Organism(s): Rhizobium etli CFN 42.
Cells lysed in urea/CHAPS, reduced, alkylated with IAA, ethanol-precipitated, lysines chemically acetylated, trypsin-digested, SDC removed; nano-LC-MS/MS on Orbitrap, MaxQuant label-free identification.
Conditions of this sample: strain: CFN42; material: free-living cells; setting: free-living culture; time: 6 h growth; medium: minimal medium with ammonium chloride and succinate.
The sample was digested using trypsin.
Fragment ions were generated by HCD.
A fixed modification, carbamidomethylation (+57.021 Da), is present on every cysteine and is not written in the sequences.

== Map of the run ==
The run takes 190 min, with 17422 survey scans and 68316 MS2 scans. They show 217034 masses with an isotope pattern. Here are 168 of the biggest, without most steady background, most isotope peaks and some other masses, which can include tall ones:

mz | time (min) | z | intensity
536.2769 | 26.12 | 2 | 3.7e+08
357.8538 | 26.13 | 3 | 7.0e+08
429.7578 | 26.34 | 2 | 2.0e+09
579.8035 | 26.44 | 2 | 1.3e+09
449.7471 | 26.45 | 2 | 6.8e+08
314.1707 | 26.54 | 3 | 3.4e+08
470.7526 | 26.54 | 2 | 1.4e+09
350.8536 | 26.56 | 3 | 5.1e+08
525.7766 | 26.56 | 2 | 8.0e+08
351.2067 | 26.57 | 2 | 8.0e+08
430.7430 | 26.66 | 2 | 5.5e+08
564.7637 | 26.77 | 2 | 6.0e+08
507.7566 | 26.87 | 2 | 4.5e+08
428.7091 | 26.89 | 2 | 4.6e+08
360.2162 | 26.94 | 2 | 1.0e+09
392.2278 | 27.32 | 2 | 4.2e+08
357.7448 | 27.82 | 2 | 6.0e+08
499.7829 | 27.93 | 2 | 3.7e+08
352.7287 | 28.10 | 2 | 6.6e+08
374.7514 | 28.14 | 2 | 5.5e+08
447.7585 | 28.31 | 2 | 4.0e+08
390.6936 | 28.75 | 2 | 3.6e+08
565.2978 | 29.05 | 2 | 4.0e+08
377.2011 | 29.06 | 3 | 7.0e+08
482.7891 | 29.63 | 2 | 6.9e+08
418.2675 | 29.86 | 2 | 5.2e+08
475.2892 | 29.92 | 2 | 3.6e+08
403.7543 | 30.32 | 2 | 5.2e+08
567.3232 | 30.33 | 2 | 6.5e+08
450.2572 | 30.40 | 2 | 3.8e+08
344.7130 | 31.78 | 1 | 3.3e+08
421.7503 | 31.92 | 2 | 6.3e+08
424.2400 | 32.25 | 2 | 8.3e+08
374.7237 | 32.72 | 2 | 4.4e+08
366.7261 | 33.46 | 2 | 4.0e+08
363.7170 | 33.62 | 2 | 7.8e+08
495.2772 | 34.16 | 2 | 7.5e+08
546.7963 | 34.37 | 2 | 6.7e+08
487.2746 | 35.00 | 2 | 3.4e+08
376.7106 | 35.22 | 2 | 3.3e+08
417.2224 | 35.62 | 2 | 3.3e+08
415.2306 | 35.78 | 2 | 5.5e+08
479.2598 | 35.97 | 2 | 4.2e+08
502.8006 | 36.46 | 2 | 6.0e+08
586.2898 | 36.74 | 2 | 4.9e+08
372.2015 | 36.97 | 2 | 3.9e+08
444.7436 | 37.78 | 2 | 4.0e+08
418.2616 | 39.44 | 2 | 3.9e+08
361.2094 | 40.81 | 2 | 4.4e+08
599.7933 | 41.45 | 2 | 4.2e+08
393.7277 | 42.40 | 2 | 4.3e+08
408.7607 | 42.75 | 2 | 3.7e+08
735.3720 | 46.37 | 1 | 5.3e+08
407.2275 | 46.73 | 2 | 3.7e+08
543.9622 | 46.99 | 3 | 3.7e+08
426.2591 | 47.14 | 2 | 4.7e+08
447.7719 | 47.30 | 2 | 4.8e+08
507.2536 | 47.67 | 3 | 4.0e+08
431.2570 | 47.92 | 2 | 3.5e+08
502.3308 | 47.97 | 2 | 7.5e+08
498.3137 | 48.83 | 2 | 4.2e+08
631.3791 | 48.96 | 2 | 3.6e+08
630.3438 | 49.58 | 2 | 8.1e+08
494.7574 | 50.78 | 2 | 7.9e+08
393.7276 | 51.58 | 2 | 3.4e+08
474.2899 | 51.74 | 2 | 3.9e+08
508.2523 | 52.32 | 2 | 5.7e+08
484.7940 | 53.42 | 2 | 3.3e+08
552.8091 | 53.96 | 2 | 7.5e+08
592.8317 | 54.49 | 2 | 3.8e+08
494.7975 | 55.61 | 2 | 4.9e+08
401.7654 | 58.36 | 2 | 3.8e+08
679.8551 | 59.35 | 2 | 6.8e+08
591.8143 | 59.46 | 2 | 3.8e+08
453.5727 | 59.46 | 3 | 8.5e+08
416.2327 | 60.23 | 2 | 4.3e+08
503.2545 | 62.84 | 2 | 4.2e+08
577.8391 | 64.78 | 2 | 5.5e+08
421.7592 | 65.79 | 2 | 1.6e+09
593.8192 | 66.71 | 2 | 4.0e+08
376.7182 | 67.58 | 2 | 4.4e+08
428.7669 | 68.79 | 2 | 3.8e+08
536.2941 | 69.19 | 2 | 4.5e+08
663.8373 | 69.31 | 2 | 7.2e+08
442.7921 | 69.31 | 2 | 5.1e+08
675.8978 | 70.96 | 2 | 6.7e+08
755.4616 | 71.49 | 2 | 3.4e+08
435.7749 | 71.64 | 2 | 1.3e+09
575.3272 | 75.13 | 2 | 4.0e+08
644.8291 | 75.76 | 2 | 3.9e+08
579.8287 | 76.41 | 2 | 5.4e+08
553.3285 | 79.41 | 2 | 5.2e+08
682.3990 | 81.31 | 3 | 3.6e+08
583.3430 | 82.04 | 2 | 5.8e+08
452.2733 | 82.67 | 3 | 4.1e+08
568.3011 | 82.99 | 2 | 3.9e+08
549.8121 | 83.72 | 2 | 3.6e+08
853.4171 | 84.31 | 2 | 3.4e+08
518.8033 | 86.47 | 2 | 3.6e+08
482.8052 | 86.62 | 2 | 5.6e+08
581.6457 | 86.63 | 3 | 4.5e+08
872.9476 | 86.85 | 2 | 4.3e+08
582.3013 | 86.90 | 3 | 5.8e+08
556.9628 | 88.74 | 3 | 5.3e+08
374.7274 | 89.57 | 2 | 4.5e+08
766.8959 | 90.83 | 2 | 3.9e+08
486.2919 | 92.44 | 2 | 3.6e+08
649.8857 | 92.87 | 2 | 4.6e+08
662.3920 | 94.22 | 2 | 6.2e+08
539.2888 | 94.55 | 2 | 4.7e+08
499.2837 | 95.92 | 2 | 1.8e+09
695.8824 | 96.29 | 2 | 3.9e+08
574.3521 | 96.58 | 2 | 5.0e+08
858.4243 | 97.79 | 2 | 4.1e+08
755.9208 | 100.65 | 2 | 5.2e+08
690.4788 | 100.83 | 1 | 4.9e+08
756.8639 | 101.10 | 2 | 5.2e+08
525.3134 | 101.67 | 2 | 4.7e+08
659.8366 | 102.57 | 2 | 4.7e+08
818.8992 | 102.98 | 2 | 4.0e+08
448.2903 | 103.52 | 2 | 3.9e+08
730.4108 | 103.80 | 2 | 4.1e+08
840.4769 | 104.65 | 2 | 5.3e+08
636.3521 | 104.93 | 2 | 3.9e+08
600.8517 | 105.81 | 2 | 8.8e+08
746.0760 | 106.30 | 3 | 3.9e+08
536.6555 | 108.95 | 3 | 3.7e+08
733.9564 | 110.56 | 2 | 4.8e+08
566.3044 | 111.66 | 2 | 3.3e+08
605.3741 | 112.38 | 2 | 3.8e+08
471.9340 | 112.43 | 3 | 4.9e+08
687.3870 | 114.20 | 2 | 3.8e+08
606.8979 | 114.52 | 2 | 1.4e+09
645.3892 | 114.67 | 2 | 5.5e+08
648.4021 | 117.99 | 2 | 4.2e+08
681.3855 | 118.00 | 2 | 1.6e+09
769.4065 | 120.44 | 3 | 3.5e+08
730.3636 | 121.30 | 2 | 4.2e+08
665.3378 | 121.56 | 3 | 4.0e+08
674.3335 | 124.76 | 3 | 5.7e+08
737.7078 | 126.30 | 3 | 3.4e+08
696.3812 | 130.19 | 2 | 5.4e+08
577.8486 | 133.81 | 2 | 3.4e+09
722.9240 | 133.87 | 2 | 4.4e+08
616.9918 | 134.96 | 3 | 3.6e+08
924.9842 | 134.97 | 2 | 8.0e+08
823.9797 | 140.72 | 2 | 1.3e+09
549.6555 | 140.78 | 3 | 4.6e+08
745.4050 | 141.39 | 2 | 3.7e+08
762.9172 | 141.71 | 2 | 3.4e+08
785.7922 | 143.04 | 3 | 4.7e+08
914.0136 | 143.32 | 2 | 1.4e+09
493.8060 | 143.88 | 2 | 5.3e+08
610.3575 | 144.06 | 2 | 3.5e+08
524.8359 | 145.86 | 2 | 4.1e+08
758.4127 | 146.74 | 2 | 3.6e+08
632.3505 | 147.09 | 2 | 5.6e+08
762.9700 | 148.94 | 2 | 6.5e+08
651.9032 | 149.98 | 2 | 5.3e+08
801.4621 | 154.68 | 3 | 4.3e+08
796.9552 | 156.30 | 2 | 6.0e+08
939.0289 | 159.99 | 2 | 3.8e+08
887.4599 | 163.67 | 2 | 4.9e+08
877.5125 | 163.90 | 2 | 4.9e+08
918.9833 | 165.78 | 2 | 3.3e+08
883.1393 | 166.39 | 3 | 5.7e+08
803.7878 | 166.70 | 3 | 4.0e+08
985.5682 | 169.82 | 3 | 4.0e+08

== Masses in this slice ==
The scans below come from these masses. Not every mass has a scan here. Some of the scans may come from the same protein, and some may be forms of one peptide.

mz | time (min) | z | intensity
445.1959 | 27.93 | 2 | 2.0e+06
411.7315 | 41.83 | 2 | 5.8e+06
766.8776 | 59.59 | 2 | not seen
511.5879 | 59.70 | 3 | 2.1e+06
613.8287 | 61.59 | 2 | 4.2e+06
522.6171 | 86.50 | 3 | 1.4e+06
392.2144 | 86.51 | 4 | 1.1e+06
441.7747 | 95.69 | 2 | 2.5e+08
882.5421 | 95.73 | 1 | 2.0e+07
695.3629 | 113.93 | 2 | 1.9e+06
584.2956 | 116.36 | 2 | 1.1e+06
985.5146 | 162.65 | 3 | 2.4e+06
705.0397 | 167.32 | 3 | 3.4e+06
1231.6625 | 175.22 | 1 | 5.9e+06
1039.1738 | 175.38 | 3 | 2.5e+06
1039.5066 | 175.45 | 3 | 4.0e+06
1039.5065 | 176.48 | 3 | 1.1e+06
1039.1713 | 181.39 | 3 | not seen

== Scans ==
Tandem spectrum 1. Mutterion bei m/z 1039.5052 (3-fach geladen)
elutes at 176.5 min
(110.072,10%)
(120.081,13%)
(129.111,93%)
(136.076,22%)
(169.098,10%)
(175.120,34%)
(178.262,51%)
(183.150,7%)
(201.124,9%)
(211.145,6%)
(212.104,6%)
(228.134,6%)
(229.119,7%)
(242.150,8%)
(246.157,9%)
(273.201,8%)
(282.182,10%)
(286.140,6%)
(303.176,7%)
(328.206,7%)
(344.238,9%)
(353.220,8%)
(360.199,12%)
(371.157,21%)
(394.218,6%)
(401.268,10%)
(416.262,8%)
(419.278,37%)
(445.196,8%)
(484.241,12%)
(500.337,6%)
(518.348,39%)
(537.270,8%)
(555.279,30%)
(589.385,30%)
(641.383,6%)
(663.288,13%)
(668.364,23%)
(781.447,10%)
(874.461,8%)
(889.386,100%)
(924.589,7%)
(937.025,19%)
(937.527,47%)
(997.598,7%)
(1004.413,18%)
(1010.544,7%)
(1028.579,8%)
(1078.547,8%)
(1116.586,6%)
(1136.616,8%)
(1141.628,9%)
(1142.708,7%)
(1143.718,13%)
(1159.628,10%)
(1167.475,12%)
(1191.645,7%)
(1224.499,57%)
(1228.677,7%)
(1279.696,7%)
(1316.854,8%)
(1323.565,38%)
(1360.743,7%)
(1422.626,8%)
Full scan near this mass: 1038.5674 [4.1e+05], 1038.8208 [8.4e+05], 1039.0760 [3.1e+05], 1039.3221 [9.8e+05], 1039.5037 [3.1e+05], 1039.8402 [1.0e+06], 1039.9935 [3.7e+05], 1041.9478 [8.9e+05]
Potential peptides:
1) DSPAIAIIQTLQDAGAQVVGYDPEGMDNAR via the M+1 peak (prob. 95%)
Peak labels: 136.076 = Imm-Y, 169.098 = int PA, 175.120 = y1+, 228.134 = int QV, 242.150 = int IQ, 246.157 = y2+, 282.182 = int PAI, 353.220 = int PAIA, 360.199 = y3+, 371.157 = b4+, 445.196 = y8++, 484.241 = b5+, 537.270 = b6-H2O+, 555.279 = b6+, 663.288 = y6+, 668.364 = b7+, 781.447 = b8+, 889.386 = y8+, 1004.413 = y9+, 1167.475 = y10+, 1224.499 = y11+, 1323.565 = y12+, 1422.626 = y13+

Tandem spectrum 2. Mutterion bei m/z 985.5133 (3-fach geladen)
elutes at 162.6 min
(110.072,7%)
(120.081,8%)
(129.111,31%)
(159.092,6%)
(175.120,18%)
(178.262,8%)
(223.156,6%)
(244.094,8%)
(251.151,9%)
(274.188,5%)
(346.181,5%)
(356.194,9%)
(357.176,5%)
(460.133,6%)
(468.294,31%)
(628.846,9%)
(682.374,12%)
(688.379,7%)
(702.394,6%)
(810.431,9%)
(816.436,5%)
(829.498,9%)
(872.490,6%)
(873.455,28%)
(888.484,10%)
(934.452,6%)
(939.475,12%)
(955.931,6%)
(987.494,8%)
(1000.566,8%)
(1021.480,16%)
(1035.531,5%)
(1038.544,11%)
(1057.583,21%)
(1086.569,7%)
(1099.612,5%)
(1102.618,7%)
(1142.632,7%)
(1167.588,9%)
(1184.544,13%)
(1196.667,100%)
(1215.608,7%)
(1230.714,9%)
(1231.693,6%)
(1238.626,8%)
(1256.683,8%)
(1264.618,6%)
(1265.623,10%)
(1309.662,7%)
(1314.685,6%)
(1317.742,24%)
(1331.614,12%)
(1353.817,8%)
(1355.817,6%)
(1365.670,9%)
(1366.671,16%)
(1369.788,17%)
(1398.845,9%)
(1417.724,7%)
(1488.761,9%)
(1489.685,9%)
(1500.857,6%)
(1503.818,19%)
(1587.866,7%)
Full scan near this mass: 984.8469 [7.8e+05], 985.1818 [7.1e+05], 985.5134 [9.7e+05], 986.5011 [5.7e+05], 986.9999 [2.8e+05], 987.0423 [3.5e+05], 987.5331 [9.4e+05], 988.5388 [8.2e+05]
Potential peptides: unassigned

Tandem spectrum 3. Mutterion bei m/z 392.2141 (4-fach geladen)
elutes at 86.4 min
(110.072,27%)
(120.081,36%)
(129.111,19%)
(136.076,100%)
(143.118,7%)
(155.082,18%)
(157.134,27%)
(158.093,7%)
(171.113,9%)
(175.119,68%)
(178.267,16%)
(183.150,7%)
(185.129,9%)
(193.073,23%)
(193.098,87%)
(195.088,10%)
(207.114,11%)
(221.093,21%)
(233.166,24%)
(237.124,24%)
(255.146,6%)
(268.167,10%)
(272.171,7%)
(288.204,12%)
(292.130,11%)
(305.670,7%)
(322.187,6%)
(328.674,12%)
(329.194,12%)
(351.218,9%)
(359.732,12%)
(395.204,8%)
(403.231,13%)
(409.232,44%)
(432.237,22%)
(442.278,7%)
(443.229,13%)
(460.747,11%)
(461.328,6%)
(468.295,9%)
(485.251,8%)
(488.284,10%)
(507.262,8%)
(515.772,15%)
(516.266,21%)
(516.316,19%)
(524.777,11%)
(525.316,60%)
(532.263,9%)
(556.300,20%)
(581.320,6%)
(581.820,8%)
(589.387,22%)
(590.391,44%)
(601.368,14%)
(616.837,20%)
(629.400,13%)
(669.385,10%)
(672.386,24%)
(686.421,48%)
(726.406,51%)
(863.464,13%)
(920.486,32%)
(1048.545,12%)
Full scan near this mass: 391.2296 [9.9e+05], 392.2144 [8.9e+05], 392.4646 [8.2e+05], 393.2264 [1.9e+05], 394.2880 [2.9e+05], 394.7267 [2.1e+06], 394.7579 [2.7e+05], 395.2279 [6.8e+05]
Potential peptides:
1) IGYAIQGHGLFPHR (prob. 99%)
Peak labels: 110.072 = Imm-H, 120.081 = Imm-F, 136.076 = Imm-Y, 143.118 = a2+, 157.134 = int AI-CO, 158.093 = y1-NH3+, 171.113 = b2+, 175.119 = y1+, 185.129 = int AI, 193.098 = int GY-CO, 195.088 = int GH, 221.093 = int GY, 292.130 = int GYA, 409.232 = y3+, 432.237 = y7++, 460.747 = y8++, 516.266 = y9-NH3++, 524.777 = y9++, 556.300 = y4+, 581.320 = y10++, 581.820 = y10++ isotope, 616.837 = y11++, 669.385 = y5+, 726.406 = y6+, 863.464 = y7+, 920.486 = y8+, 1048.545 = y9+

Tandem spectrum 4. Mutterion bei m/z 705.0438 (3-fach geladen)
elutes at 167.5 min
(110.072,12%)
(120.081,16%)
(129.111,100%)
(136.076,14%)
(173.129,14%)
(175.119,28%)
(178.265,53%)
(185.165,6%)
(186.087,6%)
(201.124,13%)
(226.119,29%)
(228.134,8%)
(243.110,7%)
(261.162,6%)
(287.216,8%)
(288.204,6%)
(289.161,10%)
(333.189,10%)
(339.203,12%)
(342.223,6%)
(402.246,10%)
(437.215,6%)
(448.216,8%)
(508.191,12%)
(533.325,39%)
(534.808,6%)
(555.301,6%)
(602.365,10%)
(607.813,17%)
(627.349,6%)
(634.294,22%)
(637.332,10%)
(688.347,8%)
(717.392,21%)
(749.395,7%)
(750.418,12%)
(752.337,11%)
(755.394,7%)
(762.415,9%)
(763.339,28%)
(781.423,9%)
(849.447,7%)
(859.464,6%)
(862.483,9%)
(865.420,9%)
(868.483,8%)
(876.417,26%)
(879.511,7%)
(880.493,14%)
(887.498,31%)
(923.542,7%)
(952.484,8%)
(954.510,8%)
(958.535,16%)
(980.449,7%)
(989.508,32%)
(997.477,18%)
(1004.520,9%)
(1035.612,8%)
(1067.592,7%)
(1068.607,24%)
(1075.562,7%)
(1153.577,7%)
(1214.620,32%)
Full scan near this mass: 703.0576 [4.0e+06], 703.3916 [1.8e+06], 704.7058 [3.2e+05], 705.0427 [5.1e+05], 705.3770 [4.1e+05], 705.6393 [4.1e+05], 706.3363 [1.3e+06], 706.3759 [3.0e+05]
Potential peptides:
1) TVAQNIATVPQLLEWDSAR via the M+1 peak (prob. 99%)
Peak labels: 173.129 = a2+, 175.119 = y1+, 201.124 = b2+, 333.189 = y3+, 339.203 = int PQL, 448.216 = y4+, 607.813 = y10++, 627.349 = b6+, 634.294 = y5+, 763.339 = y6+, 781.423 = b8-H2O+, 876.417 = y7+, 880.493 = b9-H2O+, 989.508 = y8+, 1214.620 = y10+

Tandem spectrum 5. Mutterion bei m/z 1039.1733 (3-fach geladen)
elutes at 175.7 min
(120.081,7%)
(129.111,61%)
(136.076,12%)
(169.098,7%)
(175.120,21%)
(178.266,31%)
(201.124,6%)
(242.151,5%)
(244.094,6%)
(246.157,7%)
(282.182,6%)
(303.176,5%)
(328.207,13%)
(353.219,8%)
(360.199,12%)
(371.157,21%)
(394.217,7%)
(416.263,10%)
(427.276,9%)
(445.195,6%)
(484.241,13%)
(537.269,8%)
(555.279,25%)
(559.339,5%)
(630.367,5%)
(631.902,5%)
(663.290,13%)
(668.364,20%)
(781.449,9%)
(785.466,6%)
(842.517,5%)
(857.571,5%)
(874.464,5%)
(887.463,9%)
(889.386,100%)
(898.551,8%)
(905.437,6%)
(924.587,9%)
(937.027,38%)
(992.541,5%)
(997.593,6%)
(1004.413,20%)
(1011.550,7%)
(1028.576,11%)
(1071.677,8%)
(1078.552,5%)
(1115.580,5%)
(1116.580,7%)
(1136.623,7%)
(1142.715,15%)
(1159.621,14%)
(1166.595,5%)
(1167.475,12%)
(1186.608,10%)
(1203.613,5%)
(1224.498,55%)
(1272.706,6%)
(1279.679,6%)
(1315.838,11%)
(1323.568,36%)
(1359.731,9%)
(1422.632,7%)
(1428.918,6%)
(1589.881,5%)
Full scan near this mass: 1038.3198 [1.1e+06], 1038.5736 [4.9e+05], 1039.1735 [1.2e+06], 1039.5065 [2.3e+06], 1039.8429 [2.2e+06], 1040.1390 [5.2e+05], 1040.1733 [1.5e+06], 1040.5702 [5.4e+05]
Potential peptides:
1) DSPAIAIIQTLQDAGAQVVGYDPEGMDNAR (prob. 99%)
Peak labels: 136.076 = Imm-Y, 169.098 = int PA, 175.120 = y1+, 242.151 = int IQ, 244.094 = int QD, 246.157 = y2+, 282.182 = int PAI, 353.219 = int PAIA, 360.199 = y3+, 371.157 = b4+, 445.195 = y8++, 484.241 = b5+, 537.269 = b6-H2O+, 555.279 = b6+, 663.290 = y6+, 668.364 = b7+, 781.449 = b8+, 889.386 = y8+, 992.541 = b10-H2O+, 1004.413 = y9+, 1167.475 = y10+, 1224.498 = y11+, 1323.568 = y12+, 1422.632 = y13+

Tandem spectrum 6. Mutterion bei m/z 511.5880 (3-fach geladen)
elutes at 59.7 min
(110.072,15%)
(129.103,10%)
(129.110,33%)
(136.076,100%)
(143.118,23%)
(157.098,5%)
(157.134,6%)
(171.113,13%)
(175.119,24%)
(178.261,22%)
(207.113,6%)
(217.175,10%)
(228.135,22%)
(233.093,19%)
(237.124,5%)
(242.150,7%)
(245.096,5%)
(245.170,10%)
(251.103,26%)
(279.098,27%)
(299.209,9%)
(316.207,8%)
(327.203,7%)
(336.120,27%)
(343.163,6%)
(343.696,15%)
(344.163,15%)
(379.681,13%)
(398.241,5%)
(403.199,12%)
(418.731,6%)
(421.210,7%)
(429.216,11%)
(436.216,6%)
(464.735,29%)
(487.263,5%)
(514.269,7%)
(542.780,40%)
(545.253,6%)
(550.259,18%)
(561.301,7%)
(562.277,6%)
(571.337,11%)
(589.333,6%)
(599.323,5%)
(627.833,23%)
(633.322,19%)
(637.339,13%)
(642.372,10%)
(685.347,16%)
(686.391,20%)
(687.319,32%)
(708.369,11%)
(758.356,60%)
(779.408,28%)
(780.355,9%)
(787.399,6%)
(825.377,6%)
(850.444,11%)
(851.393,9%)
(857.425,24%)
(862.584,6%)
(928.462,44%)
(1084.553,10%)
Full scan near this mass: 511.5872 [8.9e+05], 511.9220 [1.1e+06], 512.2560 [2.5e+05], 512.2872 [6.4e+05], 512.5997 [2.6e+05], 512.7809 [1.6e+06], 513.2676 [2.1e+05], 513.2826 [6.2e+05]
Potential peptides:
1) YDGLGVAVAHNSSSR (prob. 99%)
Peak labels: 110.072 = Imm-H, 129.103 = int GV-CO, 136.076 = Imm-Y, 143.118 = int GL-CO, 157.098 = int GV, 171.113 = int GL, 175.119 = y1+, 228.135 = int GLG, 242.150 = int AVA, 251.103 = a2+, 279.098 = b2+, 327.203 = int GLGV, 336.120 = b3+, 343.163 = int DGLG, 344.163 = y6++, 379.681 = y7++, 429.216 = y8++, 436.216 = y4+, 464.735 = y9++, 514.269 = y10++, 542.780 = y11++, 550.259 = y5+, 599.323 = y12++, 627.833 = y13++, 685.347 = y14++, 687.319 = y6+, 758.356 = y7+, 857.425 = y8+, 928.462 = y9+, 1084.553 = y11+

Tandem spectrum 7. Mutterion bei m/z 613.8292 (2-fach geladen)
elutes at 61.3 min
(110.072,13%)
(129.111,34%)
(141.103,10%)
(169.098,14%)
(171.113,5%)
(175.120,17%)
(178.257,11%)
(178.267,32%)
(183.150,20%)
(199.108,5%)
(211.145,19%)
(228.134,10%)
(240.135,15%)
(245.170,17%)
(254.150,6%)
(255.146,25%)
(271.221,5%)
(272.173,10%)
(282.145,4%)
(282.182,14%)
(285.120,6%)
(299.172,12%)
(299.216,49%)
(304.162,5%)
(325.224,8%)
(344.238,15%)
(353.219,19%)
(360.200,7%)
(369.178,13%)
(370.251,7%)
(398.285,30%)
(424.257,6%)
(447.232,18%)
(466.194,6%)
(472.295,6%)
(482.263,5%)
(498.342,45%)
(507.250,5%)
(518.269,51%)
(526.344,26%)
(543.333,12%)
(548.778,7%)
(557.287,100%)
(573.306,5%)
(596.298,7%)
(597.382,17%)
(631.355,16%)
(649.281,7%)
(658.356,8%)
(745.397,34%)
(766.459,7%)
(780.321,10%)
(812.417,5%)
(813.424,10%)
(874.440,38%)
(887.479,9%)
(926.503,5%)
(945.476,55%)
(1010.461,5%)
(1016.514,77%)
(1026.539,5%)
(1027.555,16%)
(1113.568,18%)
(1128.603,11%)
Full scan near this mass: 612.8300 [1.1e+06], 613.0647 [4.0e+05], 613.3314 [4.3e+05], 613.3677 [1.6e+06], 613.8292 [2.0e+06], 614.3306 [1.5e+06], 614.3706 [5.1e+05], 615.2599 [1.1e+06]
Potential peptides:
1) LPAAENIASGQR (prob. 99%)
Peak labels: 141.103 = int PA-CO, 169.098 = int PA, 175.120 = y1+, 183.150 = a2+, 211.145 = b2+, 228.134 = int NI, 240.135 = int PAA, 282.182 = b3+, 299.172 = int NIA, 325.224 = a4+, 353.219 = b4+, 360.200 = y3+, 369.178 = int PAAE, 447.232 = y4+, 482.263 = b5+, 518.269 = y5+, 548.778 = y11-NH3++, 557.287 = y11++, 631.355 = y6+, 745.397 = y7+, 874.440 = y8+, 945.476 = y9+, 1016.514 = y10+, 1113.568 = y11+

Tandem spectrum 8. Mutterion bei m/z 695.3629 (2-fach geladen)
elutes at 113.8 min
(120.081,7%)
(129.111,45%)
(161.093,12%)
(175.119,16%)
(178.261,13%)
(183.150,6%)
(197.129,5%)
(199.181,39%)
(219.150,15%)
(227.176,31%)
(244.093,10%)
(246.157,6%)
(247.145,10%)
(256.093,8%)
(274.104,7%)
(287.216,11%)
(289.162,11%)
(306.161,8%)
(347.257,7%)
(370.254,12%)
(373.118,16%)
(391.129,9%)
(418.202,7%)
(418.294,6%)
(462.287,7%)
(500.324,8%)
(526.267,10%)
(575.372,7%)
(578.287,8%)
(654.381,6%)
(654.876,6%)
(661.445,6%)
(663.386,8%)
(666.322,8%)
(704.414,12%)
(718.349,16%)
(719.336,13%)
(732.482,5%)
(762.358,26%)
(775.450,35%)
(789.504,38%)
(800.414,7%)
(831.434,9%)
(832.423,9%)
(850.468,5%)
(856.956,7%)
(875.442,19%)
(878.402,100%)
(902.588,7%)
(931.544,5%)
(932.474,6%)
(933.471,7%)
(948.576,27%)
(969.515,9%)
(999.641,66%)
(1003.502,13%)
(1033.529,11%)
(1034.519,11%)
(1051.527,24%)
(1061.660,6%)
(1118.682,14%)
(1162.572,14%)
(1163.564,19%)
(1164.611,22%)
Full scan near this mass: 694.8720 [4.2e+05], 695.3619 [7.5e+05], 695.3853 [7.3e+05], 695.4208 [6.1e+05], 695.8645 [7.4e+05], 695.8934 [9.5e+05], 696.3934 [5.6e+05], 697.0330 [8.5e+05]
Potential peptides:
1) LIETTISIN[+0.9840]DNR (prob. 70%)
2) LIETTISINDN[+0.9840]R (prob. 10%)
The doubt is over which residue is modified.
Peak labels (best match): 175.119 = y1+, 199.181 = a2+, 227.176 = b2+, 289.162 = y2+, 719.336 = y6+, 832.423 = y7+, 933.471 = y8+, 969.515 = b9-NH3+, 1034.519 = y9+, 1163.564 = y10+

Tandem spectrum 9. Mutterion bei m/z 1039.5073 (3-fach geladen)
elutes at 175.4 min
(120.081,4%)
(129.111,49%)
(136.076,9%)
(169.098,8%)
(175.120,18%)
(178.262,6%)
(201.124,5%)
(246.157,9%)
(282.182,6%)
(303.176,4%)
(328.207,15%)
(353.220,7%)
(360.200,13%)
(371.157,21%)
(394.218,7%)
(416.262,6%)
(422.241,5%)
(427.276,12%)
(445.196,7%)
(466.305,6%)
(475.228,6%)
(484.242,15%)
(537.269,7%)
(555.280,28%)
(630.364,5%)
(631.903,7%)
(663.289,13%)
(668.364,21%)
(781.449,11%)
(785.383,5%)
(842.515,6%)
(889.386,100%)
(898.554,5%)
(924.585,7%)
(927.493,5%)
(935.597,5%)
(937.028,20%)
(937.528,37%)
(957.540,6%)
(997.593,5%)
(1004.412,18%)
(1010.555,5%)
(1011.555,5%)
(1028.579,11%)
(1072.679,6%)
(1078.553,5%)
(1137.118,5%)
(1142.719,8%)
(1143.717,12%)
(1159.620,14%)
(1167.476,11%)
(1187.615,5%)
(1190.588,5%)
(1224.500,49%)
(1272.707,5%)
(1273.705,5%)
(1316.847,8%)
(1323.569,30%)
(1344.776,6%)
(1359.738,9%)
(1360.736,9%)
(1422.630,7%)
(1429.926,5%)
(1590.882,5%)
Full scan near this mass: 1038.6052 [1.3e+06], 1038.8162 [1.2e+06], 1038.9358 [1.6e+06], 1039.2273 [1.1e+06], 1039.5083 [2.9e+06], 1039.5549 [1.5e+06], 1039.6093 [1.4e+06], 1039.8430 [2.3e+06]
Potential peptides:
1) DSPAIAIIQTLQDAGAQVVGYDPEGMDNAR via the M+1 peak (prob. 99%)
Peak labels: 136.076 = Imm-Y, 169.098 = int PA, 175.120 = y1+, 246.157 = y2+, 282.182 = int PAI, 353.220 = int PAIA, 360.200 = y3+, 371.157 = b4+, 445.196 = y8++, 466.305 = int PAIAI, 475.228 = y4+, 484.242 = b5+, 537.269 = b6-H2O+, 555.280 = b6+, 663.289 = y6+, 668.364 = b7+, 781.449 = b8+, 889.386 = y8+, 1004.412 = y9+, 1010.555 = b10+, 1011.555 = b10+ isotope, 1167.476 = y10+, 1224.500 = y11+, 1323.569 = y12+, 1422.630 = y13+

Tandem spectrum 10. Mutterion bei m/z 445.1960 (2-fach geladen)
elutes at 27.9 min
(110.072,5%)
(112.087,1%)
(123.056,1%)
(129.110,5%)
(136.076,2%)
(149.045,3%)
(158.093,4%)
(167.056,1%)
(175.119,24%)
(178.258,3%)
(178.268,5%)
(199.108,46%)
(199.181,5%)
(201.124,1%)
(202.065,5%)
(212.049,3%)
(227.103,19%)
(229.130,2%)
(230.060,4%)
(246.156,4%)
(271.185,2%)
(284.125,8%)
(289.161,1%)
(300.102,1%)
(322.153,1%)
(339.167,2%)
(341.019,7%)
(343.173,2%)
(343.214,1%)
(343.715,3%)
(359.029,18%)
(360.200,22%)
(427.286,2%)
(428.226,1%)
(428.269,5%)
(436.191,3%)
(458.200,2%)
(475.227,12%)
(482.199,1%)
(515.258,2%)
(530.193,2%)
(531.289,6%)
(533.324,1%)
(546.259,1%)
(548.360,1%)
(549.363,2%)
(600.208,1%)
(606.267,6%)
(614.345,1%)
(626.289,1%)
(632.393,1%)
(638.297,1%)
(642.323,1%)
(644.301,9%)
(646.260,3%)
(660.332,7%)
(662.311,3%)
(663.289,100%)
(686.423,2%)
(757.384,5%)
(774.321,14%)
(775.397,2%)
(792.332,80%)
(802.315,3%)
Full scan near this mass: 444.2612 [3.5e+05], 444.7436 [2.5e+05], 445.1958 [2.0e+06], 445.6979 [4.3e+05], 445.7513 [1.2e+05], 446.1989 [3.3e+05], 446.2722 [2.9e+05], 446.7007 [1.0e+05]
Compared with scan 5, the neutral mass is about 2226.12 Da lighter. Recurring here: that scan's y1+, y2+, y3+ and y6+.
Potential peptides:
1) PEGMDNAR (prob. 99%)
Peak labels: 112.087 = Imm-R-NH3, 158.093 = y1-NH3+, 175.119 = y1+, 199.108 = a2+, 227.103 = b2+, 229.130 = y2-NH3+, 246.156 = y2+, 284.125 = b3+, 343.173 = y3-NH3+, 360.200 = y3+, 436.191 = prec-H2O++, 458.200 = y4-NH3+, 475.227 = y4+, 530.193 = b5+, 606.267 = y5+, 646.260 = y6-NH3+, 663.289 = y6+, 774.321 = y7-H2O+, 792.332 = y7+

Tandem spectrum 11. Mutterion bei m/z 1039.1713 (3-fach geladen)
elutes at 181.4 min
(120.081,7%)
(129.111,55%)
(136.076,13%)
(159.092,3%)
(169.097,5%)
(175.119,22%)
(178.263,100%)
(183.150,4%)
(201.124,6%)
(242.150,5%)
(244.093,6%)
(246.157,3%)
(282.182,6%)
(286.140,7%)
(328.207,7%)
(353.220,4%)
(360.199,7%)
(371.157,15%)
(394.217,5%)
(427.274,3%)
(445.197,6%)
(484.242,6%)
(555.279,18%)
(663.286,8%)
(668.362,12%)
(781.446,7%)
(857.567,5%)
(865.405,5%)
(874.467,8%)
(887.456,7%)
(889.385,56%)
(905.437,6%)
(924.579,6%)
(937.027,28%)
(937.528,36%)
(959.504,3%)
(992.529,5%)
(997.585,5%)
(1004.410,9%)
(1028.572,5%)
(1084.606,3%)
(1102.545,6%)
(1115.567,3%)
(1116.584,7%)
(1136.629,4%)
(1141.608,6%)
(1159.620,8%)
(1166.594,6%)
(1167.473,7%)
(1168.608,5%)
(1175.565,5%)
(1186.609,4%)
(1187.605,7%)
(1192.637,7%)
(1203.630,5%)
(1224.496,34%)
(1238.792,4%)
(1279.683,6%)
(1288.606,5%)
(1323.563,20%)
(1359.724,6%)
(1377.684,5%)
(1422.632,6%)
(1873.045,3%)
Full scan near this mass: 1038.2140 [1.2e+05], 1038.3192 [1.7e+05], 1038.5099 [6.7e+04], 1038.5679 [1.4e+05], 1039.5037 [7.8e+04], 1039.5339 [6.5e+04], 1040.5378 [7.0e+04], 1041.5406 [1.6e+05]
The same precursor as scan 5, but 6 min later. Shared peaks include that scan's y6+, y8+, y8++, y9+, y10+, y11+, y12+ and y13+.
Potential peptides:
1) DSPAIAIIQTLQDAGAQVVGYDPEGMDNAR (prob. 99%)
Peak labels: 136.076 = Imm-Y, 175.119 = y1+, 244.093 = int DAG, 246.157 = y2+, 282.182 = int PAI, 353.220 = int PAIA, 360.199 = y3+, 371.157 = b4+, 445.197 = y8++, 484.242 = b5+, 555.279 = b6+, 663.286 = y6+, 668.362 = b7+, 781.446 = b8+, 889.385 = y8+, 1004.410 = y9+, 1167.473 = y10+, 1224.496 = y11+, 1323.563 = y12+, 1422.632 = y13+

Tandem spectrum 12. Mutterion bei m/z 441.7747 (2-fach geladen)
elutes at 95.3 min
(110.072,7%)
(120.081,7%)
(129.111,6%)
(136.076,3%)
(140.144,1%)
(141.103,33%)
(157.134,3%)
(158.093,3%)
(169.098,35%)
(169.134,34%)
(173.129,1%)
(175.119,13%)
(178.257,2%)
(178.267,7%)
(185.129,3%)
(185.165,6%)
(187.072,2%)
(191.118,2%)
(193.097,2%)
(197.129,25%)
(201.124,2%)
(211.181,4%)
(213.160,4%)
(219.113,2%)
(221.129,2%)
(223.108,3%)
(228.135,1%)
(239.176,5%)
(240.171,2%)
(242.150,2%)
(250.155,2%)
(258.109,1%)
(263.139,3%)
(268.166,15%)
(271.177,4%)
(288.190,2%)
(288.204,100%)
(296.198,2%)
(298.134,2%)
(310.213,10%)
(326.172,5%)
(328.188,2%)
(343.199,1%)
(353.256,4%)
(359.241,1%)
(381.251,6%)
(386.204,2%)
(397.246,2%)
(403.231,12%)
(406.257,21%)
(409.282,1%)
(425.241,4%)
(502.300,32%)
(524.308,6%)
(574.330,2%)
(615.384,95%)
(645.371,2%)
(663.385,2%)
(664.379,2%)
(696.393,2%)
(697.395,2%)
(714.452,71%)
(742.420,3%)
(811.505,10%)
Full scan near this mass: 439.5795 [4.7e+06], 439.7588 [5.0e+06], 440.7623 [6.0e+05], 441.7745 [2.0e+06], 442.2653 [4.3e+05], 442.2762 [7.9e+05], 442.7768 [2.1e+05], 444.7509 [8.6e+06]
Potential peptides:
1) APVLVDLR (prob. 99%)
Peak labels: 141.103 = a2+, 158.093 = y1-NH3+, 169.098 = b2+, 169.134 = int PV-CO, 175.119 = y1+, 185.165 = int VL-CO, 197.129 = int PV, 213.160 = int VL, 240.171 = a3+, 250.155 = b3-H2O+, 268.166 = b3+, 271.177 = y2-NH3+, 288.204 = y2+, 310.213 = int PVL, 328.188 = int LVD, 353.256 = a4+, 381.251 = b4+, 386.204 = y3-NH3+, 403.231 = y3+, 406.257 = y7++, 409.282 = int PVLV, 502.300 = y4+, 524.308 = int PVLVD, 615.384 = y5+, 714.452 = y6+, 811.505 = y7+

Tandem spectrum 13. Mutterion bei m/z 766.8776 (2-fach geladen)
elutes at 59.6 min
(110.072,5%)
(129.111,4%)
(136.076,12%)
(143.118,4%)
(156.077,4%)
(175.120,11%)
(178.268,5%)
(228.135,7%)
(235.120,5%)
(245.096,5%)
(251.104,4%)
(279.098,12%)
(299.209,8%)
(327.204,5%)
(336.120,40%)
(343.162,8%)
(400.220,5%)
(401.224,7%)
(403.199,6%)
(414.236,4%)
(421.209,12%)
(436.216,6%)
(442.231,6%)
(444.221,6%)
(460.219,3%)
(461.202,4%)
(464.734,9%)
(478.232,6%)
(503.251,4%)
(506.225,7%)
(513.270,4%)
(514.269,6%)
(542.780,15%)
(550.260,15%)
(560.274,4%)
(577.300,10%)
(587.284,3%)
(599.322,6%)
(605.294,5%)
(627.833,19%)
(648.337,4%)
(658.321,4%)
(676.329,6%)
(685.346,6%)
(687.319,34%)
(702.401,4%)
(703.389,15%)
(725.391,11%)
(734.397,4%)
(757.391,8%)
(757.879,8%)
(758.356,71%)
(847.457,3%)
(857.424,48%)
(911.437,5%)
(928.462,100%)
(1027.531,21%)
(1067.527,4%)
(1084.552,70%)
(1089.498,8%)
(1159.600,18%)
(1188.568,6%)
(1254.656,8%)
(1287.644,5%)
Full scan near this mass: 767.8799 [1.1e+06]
The same neutral mass as scan 6, in a different charge state and at about the same time. The peaks in common include scan 6's y9+, y9++, y10++, y11+, y11++, y12++, y13++ and y14++.
Potential peptides:
1) YDGLGVAVAHNSSSR (prob. 99%)
Peak labels: 110.072 = Imm-H, 136.076 = Imm-Y, 175.120 = y1+, 228.135 = int GLG, 251.104 = a2+, 279.098 = b2+, 327.204 = int GLGV, 336.120 = b3+, 343.162 = int DGLG, 436.216 = y4+, 464.734 = y9++, 478.232 = a5+, 506.225 = b5+, 514.269 = y10++, 542.780 = y11++, 550.260 = y5+, 577.300 = a6+, 587.284 = b6-H2O+, 599.322 = y12++, 605.294 = b6+, 627.833 = y13++, 648.337 = a7+, 658.321 = b7-H2O+, 676.329 = b7+, 685.346 = y14++, 687.319 = y6+, 757.391 = b8-H2O+, 757.879 = prec-H2O++, 758.356 = y7+, 857.424 = y8+, 911.437 = y9-NH3+, 928.462 = y9+, 1027.531 = y10+, 1067.527 = y11-NH3+, 1084.552 = y11+, 1254.656 = y13+

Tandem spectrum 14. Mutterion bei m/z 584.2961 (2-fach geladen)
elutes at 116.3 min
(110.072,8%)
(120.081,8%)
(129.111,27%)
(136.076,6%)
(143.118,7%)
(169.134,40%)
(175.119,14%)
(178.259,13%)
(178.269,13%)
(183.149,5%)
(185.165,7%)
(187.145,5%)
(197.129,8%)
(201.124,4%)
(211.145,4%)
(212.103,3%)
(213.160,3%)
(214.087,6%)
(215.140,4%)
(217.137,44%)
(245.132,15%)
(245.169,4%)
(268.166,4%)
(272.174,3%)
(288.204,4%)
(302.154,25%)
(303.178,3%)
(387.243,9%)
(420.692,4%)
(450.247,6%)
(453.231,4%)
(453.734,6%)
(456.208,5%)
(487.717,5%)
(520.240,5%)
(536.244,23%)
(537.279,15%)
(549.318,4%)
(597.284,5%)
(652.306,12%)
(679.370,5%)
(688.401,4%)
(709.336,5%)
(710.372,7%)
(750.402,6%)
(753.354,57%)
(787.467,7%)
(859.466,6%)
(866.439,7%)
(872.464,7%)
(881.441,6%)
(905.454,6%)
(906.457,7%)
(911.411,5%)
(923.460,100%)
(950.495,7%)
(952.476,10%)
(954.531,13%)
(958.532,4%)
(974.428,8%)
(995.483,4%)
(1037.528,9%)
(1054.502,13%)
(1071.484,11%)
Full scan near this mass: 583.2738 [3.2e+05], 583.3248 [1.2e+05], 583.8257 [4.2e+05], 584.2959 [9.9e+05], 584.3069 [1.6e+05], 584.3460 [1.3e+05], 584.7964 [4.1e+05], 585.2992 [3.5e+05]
Potential peptides:
1) LMGITDSFGAR (prob. 99%)
Peak labels: 120.081 = Imm-F, 175.119 = y1+, 187.145 = int IT-CO, 197.129 = int IT-H2O, 215.140 = int IT, 217.137 = a2+, 245.132 = b2+, 302.154 = b3+, 303.178 = y3+, 450.247 = y4+, 453.231 = y9-H2O++, 537.279 = y5+, 652.306 = y6+, 753.354 = y7+, 866.439 = y8+, 905.454 = y9-H2O+, 923.460 = y9+, 1054.502 = y10+

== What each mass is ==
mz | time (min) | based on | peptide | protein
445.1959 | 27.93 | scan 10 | PEGMDNAR | rkpK
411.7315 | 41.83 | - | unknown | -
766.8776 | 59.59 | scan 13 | YDGLGVAVAHNSSSR | Hypothetical conserved protein (Q2KCS6)
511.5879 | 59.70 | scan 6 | YDGLGVAVAHNSSSR | Hypothetical conserved protein (Q2KCS6)
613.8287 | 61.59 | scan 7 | LPAAENIASGQR | Hypothetical conserved protein (Q2KCS6)
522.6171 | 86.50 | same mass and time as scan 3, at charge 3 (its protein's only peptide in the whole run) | IGYAIQGHGLFPHR | Probable proline/glycine betaine ABC transporter, ATP-binding protein (Q2KCY2) (rests on one peptide)
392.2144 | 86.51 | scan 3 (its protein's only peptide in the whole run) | IGYAIQGHGLFPHR | Probable proline/glycine betaine ABC transporter, ATP-binding protein (Q2KCY2) (rests on one peptide)
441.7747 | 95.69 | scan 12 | APVLVDLR | rkpK
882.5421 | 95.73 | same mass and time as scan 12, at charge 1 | APVLVDLR | rkpK
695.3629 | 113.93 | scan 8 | LIETTISIN[+0.9840]DNR (site uncertain) | rkpK
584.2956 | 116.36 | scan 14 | LMGITDSFGAR | Hypothetical conserved protein (Q2KCS6)
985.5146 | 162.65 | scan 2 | unknown | -
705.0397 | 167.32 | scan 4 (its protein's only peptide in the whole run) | TVAQNIATVPQLLEWDSAR via the M+1 peak | Probable proline/glycine betaine ABC transporter, ATP-binding protein (Q2KCY2) (rests on one peptide)
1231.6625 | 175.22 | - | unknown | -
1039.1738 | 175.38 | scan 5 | DSPAIAIIQTLQDAGAQVVGYDPEGMDNAR | rkpK
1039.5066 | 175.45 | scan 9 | DSPAIAIIQTLQDAGAQVVGYDPEGMDNAR via the M+1 peak | rkpK
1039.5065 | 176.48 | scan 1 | DSPAIAIIQTLQDAGAQVVGYDPEGMDNAR via the M+1 peak | rkpK
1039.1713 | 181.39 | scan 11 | DSPAIAIIQTLQDAGAQVVGYDPEGMDNAR | rkpK

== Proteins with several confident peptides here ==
- Scans 1, 5, 8, 9, 10, 11 and 12: 4 peptides of UDP-glucose 6-dehydrogenase (rkpK, Q2K584). These scans cover residues 280-291, 328-357 and 402-409 of its 435 residues.
- Scans 3 and 4: 2 peptides of Probable proline/glycine betaine ABC transporter, ATP-binding protein (RHE_CH00483, Q2KCY2). These scans cover residues 79-111 of its 314 residues.
- Scans 6, 7, 13 and 14: 3 peptides of Hypothetical conserved protein (RHE_CH00542, Q2KCS6). These scans cover residues 88-98, 106-117 and 140-154 of its 172 residues.